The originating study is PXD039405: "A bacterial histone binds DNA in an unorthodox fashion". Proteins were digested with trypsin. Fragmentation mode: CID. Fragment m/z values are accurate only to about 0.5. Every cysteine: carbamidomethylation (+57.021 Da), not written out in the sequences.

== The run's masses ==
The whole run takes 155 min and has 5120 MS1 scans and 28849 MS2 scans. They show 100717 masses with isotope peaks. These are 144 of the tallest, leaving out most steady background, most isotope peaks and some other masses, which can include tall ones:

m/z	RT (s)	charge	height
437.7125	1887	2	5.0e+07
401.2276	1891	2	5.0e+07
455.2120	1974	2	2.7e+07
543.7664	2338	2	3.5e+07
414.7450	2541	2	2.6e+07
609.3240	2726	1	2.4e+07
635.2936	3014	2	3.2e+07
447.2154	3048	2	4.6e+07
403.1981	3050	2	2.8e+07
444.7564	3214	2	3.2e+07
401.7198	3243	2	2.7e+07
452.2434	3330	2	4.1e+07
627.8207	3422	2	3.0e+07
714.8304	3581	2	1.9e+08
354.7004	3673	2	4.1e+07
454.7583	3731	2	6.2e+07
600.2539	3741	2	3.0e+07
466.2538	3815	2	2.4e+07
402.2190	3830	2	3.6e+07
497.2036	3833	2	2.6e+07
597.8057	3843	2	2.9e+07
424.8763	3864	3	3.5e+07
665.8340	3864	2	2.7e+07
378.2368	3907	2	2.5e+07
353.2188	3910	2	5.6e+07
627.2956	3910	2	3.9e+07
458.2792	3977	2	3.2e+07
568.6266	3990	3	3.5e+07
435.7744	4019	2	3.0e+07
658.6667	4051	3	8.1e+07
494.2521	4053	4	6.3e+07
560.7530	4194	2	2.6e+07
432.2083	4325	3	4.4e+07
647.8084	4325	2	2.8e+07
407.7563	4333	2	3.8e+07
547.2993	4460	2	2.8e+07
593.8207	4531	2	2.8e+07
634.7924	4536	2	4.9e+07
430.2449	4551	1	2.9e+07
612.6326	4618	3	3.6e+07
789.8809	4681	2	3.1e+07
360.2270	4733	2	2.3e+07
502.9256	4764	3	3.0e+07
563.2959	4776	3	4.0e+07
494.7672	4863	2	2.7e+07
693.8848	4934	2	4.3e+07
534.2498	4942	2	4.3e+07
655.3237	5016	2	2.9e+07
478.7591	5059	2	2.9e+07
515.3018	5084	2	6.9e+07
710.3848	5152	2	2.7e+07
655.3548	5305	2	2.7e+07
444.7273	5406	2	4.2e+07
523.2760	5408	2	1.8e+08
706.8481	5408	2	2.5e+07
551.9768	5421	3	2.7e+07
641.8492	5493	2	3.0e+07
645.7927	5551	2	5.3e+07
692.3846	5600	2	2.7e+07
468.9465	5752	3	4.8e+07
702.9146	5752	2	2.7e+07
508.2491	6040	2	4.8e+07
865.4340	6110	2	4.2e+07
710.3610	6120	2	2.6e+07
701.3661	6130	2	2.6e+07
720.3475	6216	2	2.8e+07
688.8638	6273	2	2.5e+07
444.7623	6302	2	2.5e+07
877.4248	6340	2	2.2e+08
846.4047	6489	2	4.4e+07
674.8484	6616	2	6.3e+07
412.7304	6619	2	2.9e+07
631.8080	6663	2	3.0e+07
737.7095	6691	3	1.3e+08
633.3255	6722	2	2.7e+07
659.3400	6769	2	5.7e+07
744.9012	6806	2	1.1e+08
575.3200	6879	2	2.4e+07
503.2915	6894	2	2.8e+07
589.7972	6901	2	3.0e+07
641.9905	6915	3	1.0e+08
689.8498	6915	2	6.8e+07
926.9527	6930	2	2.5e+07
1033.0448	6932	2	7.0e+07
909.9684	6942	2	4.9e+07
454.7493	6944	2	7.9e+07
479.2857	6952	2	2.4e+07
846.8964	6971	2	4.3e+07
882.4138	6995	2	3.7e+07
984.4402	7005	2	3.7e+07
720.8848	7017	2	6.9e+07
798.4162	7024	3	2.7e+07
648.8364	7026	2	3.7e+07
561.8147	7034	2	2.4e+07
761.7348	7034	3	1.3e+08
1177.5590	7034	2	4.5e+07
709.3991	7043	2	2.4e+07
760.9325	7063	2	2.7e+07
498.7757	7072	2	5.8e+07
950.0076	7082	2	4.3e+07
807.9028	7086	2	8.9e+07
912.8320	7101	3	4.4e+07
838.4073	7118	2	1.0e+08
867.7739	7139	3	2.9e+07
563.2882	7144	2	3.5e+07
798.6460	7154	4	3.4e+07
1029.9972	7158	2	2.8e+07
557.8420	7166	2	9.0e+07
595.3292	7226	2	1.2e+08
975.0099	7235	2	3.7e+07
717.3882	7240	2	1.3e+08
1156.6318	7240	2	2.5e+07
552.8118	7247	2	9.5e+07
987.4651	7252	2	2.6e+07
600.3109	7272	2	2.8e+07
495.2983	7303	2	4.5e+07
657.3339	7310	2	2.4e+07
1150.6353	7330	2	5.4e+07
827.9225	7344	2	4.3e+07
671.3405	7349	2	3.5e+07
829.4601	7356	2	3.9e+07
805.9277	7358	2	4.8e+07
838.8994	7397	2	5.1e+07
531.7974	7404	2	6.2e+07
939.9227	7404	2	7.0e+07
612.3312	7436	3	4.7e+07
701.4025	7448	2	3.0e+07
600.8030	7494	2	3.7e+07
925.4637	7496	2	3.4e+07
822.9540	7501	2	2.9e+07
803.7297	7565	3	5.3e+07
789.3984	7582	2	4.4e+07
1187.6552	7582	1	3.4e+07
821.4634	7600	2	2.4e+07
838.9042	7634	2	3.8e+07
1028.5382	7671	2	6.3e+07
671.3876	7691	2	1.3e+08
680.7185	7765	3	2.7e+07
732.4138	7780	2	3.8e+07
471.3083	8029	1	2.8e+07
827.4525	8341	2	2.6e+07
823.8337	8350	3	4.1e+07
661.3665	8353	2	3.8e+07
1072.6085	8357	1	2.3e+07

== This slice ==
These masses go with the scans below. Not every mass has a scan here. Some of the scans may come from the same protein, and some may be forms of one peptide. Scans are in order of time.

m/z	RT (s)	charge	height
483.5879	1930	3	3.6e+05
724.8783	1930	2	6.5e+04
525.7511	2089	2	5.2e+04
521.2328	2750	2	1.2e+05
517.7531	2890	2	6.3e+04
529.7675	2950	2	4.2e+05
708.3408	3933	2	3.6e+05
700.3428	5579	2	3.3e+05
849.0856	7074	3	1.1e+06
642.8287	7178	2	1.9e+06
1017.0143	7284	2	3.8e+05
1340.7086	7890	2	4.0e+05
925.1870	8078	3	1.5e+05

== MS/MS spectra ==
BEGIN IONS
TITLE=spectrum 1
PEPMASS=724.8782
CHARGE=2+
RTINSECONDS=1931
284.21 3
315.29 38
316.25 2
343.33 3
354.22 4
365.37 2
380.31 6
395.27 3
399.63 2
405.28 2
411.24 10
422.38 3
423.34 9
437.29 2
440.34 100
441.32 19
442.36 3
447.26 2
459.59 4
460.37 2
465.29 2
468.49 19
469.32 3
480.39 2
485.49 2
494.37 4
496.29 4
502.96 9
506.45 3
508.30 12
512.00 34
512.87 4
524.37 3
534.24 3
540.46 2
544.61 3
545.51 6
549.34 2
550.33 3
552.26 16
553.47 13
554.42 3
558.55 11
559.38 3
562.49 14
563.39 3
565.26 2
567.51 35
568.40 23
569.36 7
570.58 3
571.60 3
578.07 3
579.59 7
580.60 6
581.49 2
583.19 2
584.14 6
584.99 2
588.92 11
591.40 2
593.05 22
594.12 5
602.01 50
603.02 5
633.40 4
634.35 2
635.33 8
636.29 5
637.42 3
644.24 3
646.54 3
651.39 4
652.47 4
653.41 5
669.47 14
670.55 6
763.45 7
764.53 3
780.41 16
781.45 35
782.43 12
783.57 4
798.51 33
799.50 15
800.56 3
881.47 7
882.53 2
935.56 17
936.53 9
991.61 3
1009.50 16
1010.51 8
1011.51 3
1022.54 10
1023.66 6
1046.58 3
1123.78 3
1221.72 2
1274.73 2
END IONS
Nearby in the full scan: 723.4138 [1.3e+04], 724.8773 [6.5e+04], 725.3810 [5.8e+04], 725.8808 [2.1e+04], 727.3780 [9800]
Sequence: LDPTSHETKPPAR
Confidence: 99%
Source protein: DNA topoisomerase 1 (topA, Q6MP96)
Peak labels:
343.33 y3
440.34 y4
568.40 y5
669.47 y6
798.51 y7
935.56 y8
468.49 y8^2+
1022.54 y9
512.00 y9^2+
562.49 y10^2+
651.39 b6
780.41 b7
881.47 b8
1009.50 b9
1274.73 b12
423.34 y4-NH3
652.47 y6-NH3
781.45 y7-NH3
502.96 y9-H2O^2+
496.29 b5-H2O
633.40 b6-H2O
991.61 b9-H2O
441.32 y4 13C
569.36 y5 13C
634.35 b6-H2O 13C
670.55 y6 13C
782.43 y7-NH3 13C
799.50 y7 13C
882.53 b8 13C
936.53 y8 13C
1010.51 b9 13C
1023.66 y9 13C

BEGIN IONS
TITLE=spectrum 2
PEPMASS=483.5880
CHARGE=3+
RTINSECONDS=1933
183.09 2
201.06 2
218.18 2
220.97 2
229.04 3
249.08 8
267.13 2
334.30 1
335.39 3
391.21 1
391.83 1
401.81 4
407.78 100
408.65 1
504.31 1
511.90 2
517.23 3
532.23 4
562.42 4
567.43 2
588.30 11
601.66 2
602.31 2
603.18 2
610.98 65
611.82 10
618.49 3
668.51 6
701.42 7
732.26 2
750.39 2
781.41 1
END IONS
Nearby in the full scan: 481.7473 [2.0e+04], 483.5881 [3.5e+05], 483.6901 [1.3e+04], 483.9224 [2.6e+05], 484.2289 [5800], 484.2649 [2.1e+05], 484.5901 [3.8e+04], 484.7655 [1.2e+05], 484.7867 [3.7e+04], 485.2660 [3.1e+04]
Sequence: LDPTSHETKPPAR
Confidence: 99%
Source protein: DNA topoisomerase 1 (topA, Q6MP96)
Peak labels:
335.39 y6^2+
511.90 y9^2+
562.42 y10^2+
610.98 y11^2+
407.78 y11^3+
668.51 y12^2+

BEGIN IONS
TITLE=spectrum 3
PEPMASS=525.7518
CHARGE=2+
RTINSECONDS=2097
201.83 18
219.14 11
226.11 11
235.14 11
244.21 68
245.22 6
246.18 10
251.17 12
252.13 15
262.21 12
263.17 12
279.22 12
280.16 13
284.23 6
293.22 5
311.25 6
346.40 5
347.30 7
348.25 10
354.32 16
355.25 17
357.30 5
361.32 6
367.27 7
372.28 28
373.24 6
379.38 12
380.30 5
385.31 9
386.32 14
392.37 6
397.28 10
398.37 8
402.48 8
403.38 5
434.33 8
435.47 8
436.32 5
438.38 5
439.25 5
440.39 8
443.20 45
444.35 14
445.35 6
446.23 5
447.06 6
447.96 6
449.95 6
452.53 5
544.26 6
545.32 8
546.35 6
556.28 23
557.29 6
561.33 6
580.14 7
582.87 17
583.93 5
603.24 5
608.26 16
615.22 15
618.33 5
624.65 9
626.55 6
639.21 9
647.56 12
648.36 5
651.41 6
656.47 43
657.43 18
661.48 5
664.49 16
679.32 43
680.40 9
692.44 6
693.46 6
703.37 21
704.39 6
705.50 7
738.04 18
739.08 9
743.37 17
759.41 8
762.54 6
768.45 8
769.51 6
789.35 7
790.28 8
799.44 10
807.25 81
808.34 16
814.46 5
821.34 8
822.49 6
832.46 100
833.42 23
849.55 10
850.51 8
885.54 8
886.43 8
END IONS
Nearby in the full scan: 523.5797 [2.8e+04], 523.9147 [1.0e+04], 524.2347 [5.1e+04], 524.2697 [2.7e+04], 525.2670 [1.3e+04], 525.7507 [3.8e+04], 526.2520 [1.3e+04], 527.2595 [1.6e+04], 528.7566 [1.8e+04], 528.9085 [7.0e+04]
Sequence: AM(+15.99)EM(+15.99)LAQPK
Confidence: 99%
Source protein: DNA topoisomerase 1 (topA, Q6MP96)
Peak labels:
244.21 y2
372.28 y3
443.20 y4
556.28 y5
703.37 y6
832.46 y7
219.14 b2
348.25 b3
608.26 b5
679.32 b6
807.25 b7
355.25 y3-NH3
814.46 y7-H2O
789.35 b7-H2O
790.28 b7-NH3
886.43 b8-H2O
373.24 y3 13C
444.35 y4 13C
557.29 y5 13C
680.40 b6 13C
704.39 y6 13C
808.34 b7 13C
833.42 y7 13C

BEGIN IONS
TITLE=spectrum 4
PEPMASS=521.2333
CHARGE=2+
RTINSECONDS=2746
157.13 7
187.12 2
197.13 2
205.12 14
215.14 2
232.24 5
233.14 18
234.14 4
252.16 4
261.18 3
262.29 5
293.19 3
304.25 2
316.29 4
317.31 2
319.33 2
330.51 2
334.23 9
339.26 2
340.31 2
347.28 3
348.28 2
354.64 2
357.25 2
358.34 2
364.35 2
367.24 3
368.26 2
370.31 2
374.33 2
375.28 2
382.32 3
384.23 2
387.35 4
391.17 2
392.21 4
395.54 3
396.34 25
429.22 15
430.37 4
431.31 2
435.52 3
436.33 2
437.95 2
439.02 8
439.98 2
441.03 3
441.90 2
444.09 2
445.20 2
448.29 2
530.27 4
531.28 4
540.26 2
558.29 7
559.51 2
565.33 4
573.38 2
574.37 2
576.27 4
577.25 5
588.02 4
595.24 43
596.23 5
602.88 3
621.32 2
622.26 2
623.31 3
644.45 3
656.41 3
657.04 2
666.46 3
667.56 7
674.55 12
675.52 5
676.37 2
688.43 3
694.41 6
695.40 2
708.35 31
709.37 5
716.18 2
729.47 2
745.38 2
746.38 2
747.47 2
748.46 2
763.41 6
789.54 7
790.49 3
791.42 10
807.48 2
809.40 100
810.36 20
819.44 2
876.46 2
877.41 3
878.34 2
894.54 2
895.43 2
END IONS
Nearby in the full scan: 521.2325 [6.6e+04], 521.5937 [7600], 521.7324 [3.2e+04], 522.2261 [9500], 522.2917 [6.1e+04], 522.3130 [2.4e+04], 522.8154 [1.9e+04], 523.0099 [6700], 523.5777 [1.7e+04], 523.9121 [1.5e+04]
Sequence: TMTLEGM(+15.99)DK
Confidence: 99%
Source protein: DNA topoisomerase 1 (topA, Q6MP96)
Peak labels:
595.24 y5
708.35 y6
809.40 y7
233.14 b2
334.23 b3
576.27 b5
391.17 y3-H2O
392.21 y3-NH3
577.25 y5-H2O
791.42 y7-H2O
396.34 y7-H2O^2+
215.14 b2-H2O
429.22 b4-H2O
558.29 b5-H2O
877.41 b8-H2O
205.12 a2
430.37 b4-H2O 13C
596.23 y5 13C
709.37 y6 13C
810.36 y7 13C
878.34 b8-H2O 13C

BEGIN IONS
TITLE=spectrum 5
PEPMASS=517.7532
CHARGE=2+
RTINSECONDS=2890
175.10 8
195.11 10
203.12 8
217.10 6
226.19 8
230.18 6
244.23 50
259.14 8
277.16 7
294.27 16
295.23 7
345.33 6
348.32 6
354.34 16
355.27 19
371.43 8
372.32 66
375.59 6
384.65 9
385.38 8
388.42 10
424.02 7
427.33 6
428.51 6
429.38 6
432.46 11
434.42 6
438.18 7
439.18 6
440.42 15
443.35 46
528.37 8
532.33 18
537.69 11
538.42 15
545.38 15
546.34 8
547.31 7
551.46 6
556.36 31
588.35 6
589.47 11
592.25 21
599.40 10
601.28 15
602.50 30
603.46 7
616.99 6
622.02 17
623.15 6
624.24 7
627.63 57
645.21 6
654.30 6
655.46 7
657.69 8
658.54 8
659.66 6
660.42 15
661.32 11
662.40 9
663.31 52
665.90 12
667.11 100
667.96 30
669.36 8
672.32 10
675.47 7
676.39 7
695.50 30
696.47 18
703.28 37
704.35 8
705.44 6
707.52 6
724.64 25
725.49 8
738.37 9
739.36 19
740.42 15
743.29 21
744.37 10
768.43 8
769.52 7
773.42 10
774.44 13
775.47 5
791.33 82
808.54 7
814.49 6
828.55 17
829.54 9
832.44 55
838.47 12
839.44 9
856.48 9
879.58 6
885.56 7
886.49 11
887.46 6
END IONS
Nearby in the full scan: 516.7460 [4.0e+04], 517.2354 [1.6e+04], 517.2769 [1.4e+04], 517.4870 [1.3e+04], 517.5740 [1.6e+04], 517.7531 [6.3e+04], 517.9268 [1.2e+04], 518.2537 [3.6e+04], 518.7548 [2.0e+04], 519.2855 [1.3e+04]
Relative to scan 3, this peptide measures about 16.00 Da lighter. Recurring here: that scan's y2, y3, y4, y5, y6 and y7. Moved by the same mass: that scan's b2 to 203.12, b5 to 592.25, b6 to 663.31, b7 to 791.33.
Sequence: AMEM(+15.99)LAQPK
Confidence: 99%
Source protein: DNA topoisomerase 1 (topA, Q6MP96)
Peak labels:
244.23 y2
372.32 y3
443.35 y4
556.36 y5
703.28 y6
832.44 y7
203.12 b2
592.25 b5
663.31 b6
791.33 b7
226.19 y2-H2O
814.49 y7-H2O
645.21 b6-H2O
773.42 b7-H2O
175.10 a2
704.35 y6 13C

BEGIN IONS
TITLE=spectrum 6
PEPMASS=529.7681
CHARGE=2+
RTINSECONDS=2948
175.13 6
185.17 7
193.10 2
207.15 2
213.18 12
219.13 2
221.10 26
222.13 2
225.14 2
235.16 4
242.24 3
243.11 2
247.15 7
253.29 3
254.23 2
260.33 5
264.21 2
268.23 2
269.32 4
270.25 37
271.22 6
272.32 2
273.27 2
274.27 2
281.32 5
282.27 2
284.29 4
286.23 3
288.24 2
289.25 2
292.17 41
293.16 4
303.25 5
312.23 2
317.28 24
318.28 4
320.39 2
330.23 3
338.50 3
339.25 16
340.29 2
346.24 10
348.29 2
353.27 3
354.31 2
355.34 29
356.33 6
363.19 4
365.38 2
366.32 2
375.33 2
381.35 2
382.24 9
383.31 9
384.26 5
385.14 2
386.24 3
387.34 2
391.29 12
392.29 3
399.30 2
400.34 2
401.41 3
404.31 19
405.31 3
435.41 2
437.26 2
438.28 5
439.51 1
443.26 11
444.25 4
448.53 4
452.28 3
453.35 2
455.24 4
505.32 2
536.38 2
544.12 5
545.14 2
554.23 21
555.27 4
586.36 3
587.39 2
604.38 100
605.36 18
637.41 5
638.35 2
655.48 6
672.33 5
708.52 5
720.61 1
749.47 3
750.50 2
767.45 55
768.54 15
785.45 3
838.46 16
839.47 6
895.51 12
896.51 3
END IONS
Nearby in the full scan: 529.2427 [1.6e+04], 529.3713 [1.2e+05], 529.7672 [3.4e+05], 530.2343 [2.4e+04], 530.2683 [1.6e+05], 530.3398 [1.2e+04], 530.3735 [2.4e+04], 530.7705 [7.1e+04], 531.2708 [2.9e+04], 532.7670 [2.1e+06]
Sequence: YGAYVTTQR
Confidence: 99%
Source protein: DNA topoisomerase 1 (topA, Q6MP96)
Peak labels:
175.13 y1
303.25 y2
404.31 y3
604.38 y5
767.45 y6
838.46 y7
895.51 y8
221.10 b2
292.17 b3
455.24 b4
554.23 b5
655.48 b6
286.23 y2-NH3
386.24 y3-H2O
586.36 y5-H2O
749.47 y6-H2O
637.41 b6-H2O
193.10 a2
264.21 a3
405.31 y3 13C
555.27 b5 13C
605.36 y5 13C
638.35 b6-H2O 13C
768.54 y6 13C
839.47 y7 13C
896.51 y8 13C

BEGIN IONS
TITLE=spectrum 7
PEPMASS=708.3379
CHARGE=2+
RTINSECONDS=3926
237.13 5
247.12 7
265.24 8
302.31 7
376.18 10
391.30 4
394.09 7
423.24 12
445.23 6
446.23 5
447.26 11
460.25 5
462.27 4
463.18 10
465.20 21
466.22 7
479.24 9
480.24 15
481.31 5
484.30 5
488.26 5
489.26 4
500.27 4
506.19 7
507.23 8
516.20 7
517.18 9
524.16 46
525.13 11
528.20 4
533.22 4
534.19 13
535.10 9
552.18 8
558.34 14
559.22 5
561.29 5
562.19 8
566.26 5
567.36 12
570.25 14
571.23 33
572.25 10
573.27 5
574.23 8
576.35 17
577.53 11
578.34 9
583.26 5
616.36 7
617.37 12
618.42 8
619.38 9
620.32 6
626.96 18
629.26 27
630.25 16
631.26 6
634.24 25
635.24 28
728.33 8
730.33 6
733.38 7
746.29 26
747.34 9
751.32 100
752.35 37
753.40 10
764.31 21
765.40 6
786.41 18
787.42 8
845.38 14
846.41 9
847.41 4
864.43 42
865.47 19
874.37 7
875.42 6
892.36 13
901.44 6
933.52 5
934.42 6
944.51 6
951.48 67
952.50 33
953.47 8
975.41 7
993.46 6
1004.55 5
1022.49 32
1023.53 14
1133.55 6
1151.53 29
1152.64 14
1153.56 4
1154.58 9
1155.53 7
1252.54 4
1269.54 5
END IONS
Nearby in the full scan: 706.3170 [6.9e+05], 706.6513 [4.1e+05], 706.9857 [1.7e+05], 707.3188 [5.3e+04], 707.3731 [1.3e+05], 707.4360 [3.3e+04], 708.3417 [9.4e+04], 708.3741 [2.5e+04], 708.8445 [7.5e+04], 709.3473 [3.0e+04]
Sequence: YTEASLVQTM(+15.99)EK
Confidence: 99%
Source protein: DNA topoisomerase 1 (topA, Q6MP96)
Peak labels:
423.24 y3
524.16 y4
751.32 y6
864.43 y7
951.48 y8
1022.49 y9
1151.53 y10
576.35 y10^2+
626.96 y11^2+
265.24 b2
394.09 b3
465.20 b4
552.18 b5
764.31 b7
892.36 b8
993.46 b9
1269.54 b11
506.19 y4-H2O
507.23 y4-NH3
634.24 y5-H2O
635.24 y5-NH3
733.38 y6-H2O
933.52 y8-H2O
934.42 y8-NH3
1004.55 y9-H2O
1133.55 y10-H2O
247.12 b2-H2O
447.26 b4-H2O
534.19 b5-H2O
746.29 b7-H2O
874.37 b8-H2O
975.41 b9-H2O
237.13 a2
376.18 b3-H2O or y6^2+
466.22 b4 13C
525.13 y4 13C
747.34 b7-H2O 13C
752.35 y6 13C
765.40 b7 13C
865.47 y7 13C
952.50 y8 13C
1023.53 y9 13C
1152.64 y10 13C

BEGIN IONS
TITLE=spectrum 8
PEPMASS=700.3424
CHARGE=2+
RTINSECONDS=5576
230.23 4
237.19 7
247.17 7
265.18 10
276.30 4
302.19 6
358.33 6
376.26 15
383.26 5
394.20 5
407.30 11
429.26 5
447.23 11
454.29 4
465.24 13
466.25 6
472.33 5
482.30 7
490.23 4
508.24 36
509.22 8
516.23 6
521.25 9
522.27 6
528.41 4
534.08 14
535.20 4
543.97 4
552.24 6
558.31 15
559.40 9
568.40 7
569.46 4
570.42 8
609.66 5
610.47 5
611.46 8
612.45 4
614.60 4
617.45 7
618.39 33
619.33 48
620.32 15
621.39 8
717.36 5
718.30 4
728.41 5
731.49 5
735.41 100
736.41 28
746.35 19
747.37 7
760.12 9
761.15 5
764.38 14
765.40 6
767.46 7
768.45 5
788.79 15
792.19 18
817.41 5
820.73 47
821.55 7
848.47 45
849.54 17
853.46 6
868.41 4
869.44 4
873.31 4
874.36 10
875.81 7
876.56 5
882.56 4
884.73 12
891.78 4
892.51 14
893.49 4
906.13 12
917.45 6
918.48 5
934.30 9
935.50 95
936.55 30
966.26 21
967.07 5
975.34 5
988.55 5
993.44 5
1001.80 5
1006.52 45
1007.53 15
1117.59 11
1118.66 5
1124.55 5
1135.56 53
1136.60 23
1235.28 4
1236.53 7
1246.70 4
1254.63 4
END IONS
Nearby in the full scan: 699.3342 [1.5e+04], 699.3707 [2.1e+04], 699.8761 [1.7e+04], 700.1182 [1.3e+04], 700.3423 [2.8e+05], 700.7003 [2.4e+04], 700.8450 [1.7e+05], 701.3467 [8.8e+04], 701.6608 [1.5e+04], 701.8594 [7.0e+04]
Against scan 7, the neutral mass is about 15.99 Da lighter. Recurring here: that scan's b2, b3, b4, b5, b7, b8 and b9. Moved by the same mass: that scan's y3 to 407.30, y4 to 508.24, y6 to 735.41, y7 to 848.47, y8 to 935.50.
Sequence: YTEASLVQTMEK
Confidence: 99%
Source protein: DNA topoisomerase 1 (topA, Q6MP96)
Peak labels:
276.30 y2
407.30 y3
508.24 y4
735.41 y6
848.47 y7
935.50 y8
1006.52 y9
1135.56 y10
265.18 b2
394.20 b3
465.24 b4
552.24 b5
764.38 b7
892.51 b8
993.44 b9
1124.55 b10
490.23 y4-H2O
717.36 y6-H2O
917.45 y8-H2O
988.55 y9-H2O
1117.59 y10-H2O
247.17 b2-H2O
376.26 b3-H2O
447.23 b4-H2O
534.08 b5-H2O
746.35 b7-H2O
874.36 b8-H2O
237.19 a2
509.22 y4 13C
535.20 b5-H2O 13C
736.41 y6 13C
747.37 b7-H2O 13C
765.40 b7 13C
849.54 y7 13C
893.49 b8 13C
936.55 y8 13C
1007.53 y9 13C
1118.66 y10-H2O 13C
1136.60 y10 13C

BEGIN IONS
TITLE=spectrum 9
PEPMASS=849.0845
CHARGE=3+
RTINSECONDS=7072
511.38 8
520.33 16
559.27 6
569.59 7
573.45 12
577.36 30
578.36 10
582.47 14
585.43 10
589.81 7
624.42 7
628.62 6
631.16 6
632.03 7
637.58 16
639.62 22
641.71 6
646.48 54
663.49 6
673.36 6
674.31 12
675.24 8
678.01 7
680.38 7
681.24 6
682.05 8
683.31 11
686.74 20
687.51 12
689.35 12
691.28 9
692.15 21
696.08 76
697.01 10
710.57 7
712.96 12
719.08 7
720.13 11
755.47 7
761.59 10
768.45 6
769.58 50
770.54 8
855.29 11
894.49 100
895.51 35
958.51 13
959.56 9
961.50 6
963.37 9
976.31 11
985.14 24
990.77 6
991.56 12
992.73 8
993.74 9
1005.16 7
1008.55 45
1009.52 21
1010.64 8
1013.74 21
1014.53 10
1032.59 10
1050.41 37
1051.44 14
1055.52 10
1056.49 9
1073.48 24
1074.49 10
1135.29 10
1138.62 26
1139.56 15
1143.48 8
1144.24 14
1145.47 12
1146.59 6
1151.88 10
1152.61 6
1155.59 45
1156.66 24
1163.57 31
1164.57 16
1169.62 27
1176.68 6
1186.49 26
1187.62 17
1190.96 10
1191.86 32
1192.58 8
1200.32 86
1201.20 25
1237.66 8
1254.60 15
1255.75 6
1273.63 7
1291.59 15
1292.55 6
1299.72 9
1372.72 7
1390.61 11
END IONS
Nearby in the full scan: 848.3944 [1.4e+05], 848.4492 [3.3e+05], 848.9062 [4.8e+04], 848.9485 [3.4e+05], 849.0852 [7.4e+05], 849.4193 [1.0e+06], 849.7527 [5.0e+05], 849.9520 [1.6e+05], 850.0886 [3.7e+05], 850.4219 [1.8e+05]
Sequence: ELGAHPDSGDAIQVFNGPYGPYIK
Confidence: 99%
Source protein: DNA topoisomerase 1 (topA, Q6MP96)
Peak labels:
520.33 y4
577.36 y5
894.49 y8
1008.55 y9
1155.59 y10
1254.60 y11
692.15 y12^2+
1050.41 b11
1163.57 b12
582.47 b12^2+
1291.59 b13
646.48 b13^2+
1390.61 b14
696.08 b14^2+
769.58 b15^2+
985.14 b19^2+
1013.74 b20^2+
1200.32 b23^2+
991.56 y9-NH3
1138.62 y10-NH3
1237.66 y11-NH3
961.50 b10-H2O
573.45 b12-H2O^2+
1273.63 b13-H2O
1372.72 b14-H2O
578.36 y5 13C
895.51 y8 13C
992.73 y9-NH3 13C
1009.52 y9 13C
1051.44 b11 13C
1139.56 y10-NH3 13C
1156.66 y10 13C
1164.57 b12 13C
1255.75 y11 13C
1292.55 b13 13C

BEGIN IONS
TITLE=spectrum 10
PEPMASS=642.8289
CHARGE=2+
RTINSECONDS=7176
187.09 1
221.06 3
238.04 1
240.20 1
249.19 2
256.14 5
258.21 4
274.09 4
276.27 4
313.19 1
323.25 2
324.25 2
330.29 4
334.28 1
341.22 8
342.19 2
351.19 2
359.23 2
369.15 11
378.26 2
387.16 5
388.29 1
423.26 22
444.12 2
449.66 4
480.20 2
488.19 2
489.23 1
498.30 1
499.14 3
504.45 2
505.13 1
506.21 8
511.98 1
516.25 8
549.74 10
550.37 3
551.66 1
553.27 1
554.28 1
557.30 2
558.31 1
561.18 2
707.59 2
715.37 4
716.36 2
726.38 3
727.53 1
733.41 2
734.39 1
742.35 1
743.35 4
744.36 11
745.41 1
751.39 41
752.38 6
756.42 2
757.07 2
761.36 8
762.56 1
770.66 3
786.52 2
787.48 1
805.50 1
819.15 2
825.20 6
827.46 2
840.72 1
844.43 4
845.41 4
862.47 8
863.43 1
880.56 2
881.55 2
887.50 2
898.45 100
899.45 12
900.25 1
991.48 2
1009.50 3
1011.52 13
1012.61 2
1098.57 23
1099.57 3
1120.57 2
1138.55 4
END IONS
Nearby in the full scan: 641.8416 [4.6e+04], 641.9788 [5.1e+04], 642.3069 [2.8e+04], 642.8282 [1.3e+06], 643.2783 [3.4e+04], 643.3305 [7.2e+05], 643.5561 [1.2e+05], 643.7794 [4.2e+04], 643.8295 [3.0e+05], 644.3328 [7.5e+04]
Sequence: GESIFNITFEK
Confidence: 99%
Source protein: DNA topoisomerase 1 (topA, Q6MP96)
Peak labels:
276.27 y2
423.26 y3
751.39 y6
898.45 y7
1011.52 y8
1098.57 y9
549.74 y9^2+
274.09 b3
387.16 b4
761.36 b7
862.47 b8
1009.50 b9
1138.55 b10
258.21 y2-H2O
256.14 b3-H2O
369.15 b4-H2O
516.25 b5-H2O
743.35 b7-H2O
744.36 b7-NH3
844.43 b8-H2O
845.41 b8-NH3
991.48 b9-H2O
1120.57 b10-H2O
359.23 a4
388.29 b4 13C
745.41 b7-NH3 13C
752.38 y6 13C
863.43 b8 13C
899.45 y7 13C
1012.61 y8 13C
1099.57 y9 13C

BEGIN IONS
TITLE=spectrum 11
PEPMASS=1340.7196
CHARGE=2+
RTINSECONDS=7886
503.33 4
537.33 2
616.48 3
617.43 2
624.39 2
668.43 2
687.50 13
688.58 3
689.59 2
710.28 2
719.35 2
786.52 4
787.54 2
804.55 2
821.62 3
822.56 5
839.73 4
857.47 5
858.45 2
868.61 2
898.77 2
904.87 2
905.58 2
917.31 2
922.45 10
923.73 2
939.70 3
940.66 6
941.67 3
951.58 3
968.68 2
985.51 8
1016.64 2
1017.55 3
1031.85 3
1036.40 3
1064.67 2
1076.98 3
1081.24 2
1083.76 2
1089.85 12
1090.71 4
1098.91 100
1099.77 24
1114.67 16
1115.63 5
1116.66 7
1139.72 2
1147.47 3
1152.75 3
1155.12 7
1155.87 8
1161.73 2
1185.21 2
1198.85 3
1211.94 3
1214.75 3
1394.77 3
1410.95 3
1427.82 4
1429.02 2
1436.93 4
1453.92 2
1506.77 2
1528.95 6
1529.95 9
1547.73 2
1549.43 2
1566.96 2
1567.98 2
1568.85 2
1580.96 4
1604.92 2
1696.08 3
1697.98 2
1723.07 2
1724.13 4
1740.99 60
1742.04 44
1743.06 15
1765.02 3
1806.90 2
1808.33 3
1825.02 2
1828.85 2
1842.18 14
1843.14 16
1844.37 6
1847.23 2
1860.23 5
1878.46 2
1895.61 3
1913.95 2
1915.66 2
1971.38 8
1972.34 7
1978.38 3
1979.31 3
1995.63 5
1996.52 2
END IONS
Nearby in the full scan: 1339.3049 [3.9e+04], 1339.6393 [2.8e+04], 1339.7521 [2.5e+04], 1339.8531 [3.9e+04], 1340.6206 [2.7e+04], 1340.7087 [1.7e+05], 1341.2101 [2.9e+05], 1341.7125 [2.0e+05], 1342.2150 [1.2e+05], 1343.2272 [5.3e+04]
Sequence: VNASLPEGATPDTVTLEQAVALINEK
Confidence: 90%
Source protein: DNA topoisomerase 1 (topA, Q6MP96)
Peak labels:
503.33 y4
616.48 y5
687.50 y6
786.52 y7
857.47 y8
1114.67 y10
1427.82 y13
1528.95 y14
1740.99 y16
1842.18 y17
1098.91 y21^2+
1198.85 y23^2+
940.66 b10
1152.75 b12
1566.96 b16
968.68 y9-NH3
1410.95 y13-NH3
1723.07 y16-H2O
1825.02 y17-NH3
1089.85 y21-H2O^2+
821.62 b9-H2O
922.45 b10-H2O
1806.90 b18-NH3
985.51 y9 or y19^2+
688.58 y6 13C
787.54 y7 13C
858.45 y8 13C
941.67 b10 13C
1115.63 y10 13C
1429.02 y13 13C
1567.98 b16 13C
1742.04 y16 13C
1843.14 y17 13C

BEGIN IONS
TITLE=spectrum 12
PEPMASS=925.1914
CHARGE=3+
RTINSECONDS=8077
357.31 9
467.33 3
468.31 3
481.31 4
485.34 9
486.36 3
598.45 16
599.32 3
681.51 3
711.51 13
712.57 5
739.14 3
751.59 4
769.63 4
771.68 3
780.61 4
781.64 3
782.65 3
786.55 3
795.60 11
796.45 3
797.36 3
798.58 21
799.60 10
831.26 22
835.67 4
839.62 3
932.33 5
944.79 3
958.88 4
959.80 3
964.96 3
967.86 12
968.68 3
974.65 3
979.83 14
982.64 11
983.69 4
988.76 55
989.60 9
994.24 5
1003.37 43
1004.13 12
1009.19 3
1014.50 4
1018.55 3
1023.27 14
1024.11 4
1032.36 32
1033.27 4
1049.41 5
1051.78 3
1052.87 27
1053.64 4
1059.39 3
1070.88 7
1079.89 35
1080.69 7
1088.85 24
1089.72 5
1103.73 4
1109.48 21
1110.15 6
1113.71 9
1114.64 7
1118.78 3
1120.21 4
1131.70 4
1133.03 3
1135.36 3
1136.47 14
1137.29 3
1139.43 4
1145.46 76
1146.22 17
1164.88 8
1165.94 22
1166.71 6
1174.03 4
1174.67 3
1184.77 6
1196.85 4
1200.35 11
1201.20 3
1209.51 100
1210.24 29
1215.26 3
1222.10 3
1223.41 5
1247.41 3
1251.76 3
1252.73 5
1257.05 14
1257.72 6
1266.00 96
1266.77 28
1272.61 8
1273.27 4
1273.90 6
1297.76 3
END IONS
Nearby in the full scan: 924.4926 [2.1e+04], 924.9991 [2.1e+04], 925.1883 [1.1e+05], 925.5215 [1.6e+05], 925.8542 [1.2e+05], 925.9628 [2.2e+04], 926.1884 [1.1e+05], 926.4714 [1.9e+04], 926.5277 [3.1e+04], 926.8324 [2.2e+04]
Sequence: RASLPPGTQPEQVDLAMALSLLQLPK
Confidence: 90%
Source protein: DNA topoisomerase 1 (topA, Q6MP96)
Peak labels:
357.31 y3
485.34 y4
598.45 y5
711.51 y6
798.58 y7
982.64 y9
1113.71 y10
1184.77 y11
1297.76 y12
795.60 b15^2+
831.26 b16^2+
988.76 b19^2+
1032.36 b20^2+
1088.85 b21^2+
1145.46 b22^2+
1209.51 b23^2+
1266.00 b24^2+
1164.88 y22-H2O^2+
979.83 b19-H2O^2+
1023.27 b20-H2O^2+
1079.89 b21-H2O^2+
1200.35 b23-H2O^2+
486.36 y4 13C
599.32 y5 13C
712.57 y6 13C
799.60 y7 13C
983.69 y9 13C
1114.64 y10 13C

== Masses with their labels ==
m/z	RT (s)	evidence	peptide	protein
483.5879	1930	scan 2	LDPTSHETKPPAR	topA
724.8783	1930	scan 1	LDPTSHETKPPAR	topA
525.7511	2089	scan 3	AM(+15.99)EM(+15.99)LAQPK	topA
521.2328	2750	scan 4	TMTLEGM(+15.99)DK	topA
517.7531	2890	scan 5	AMEM(+15.99)LAQPK	topA
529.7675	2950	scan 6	YGAYVTTQR	topA
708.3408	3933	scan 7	YTEASLVQTM(+15.99)EK	topA
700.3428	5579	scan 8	YTEASLVQTMEK	topA
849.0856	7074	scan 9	ELGAHPDSGDAIQVFNGPYGPYIK	topA
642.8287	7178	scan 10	GESIFNITFEK	topA
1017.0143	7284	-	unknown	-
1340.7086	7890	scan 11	VNASLPEGATPDTVTLEQAVALINEK	topA
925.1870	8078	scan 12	RASLPPGTQPEQVDLAMALSLLQLPK	topA

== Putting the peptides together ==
- Scans 1, 2, 3, 4, 5, 6, 7, 8, 9, 10, 11 and 12: 9 peptides of DNA topoisomerase 1 (topA, Q6MP96). These scans cover residues 482-506, 610-618, 626-634, 706-731, 766-785, 796-819 and 823-848 of its 909 residues.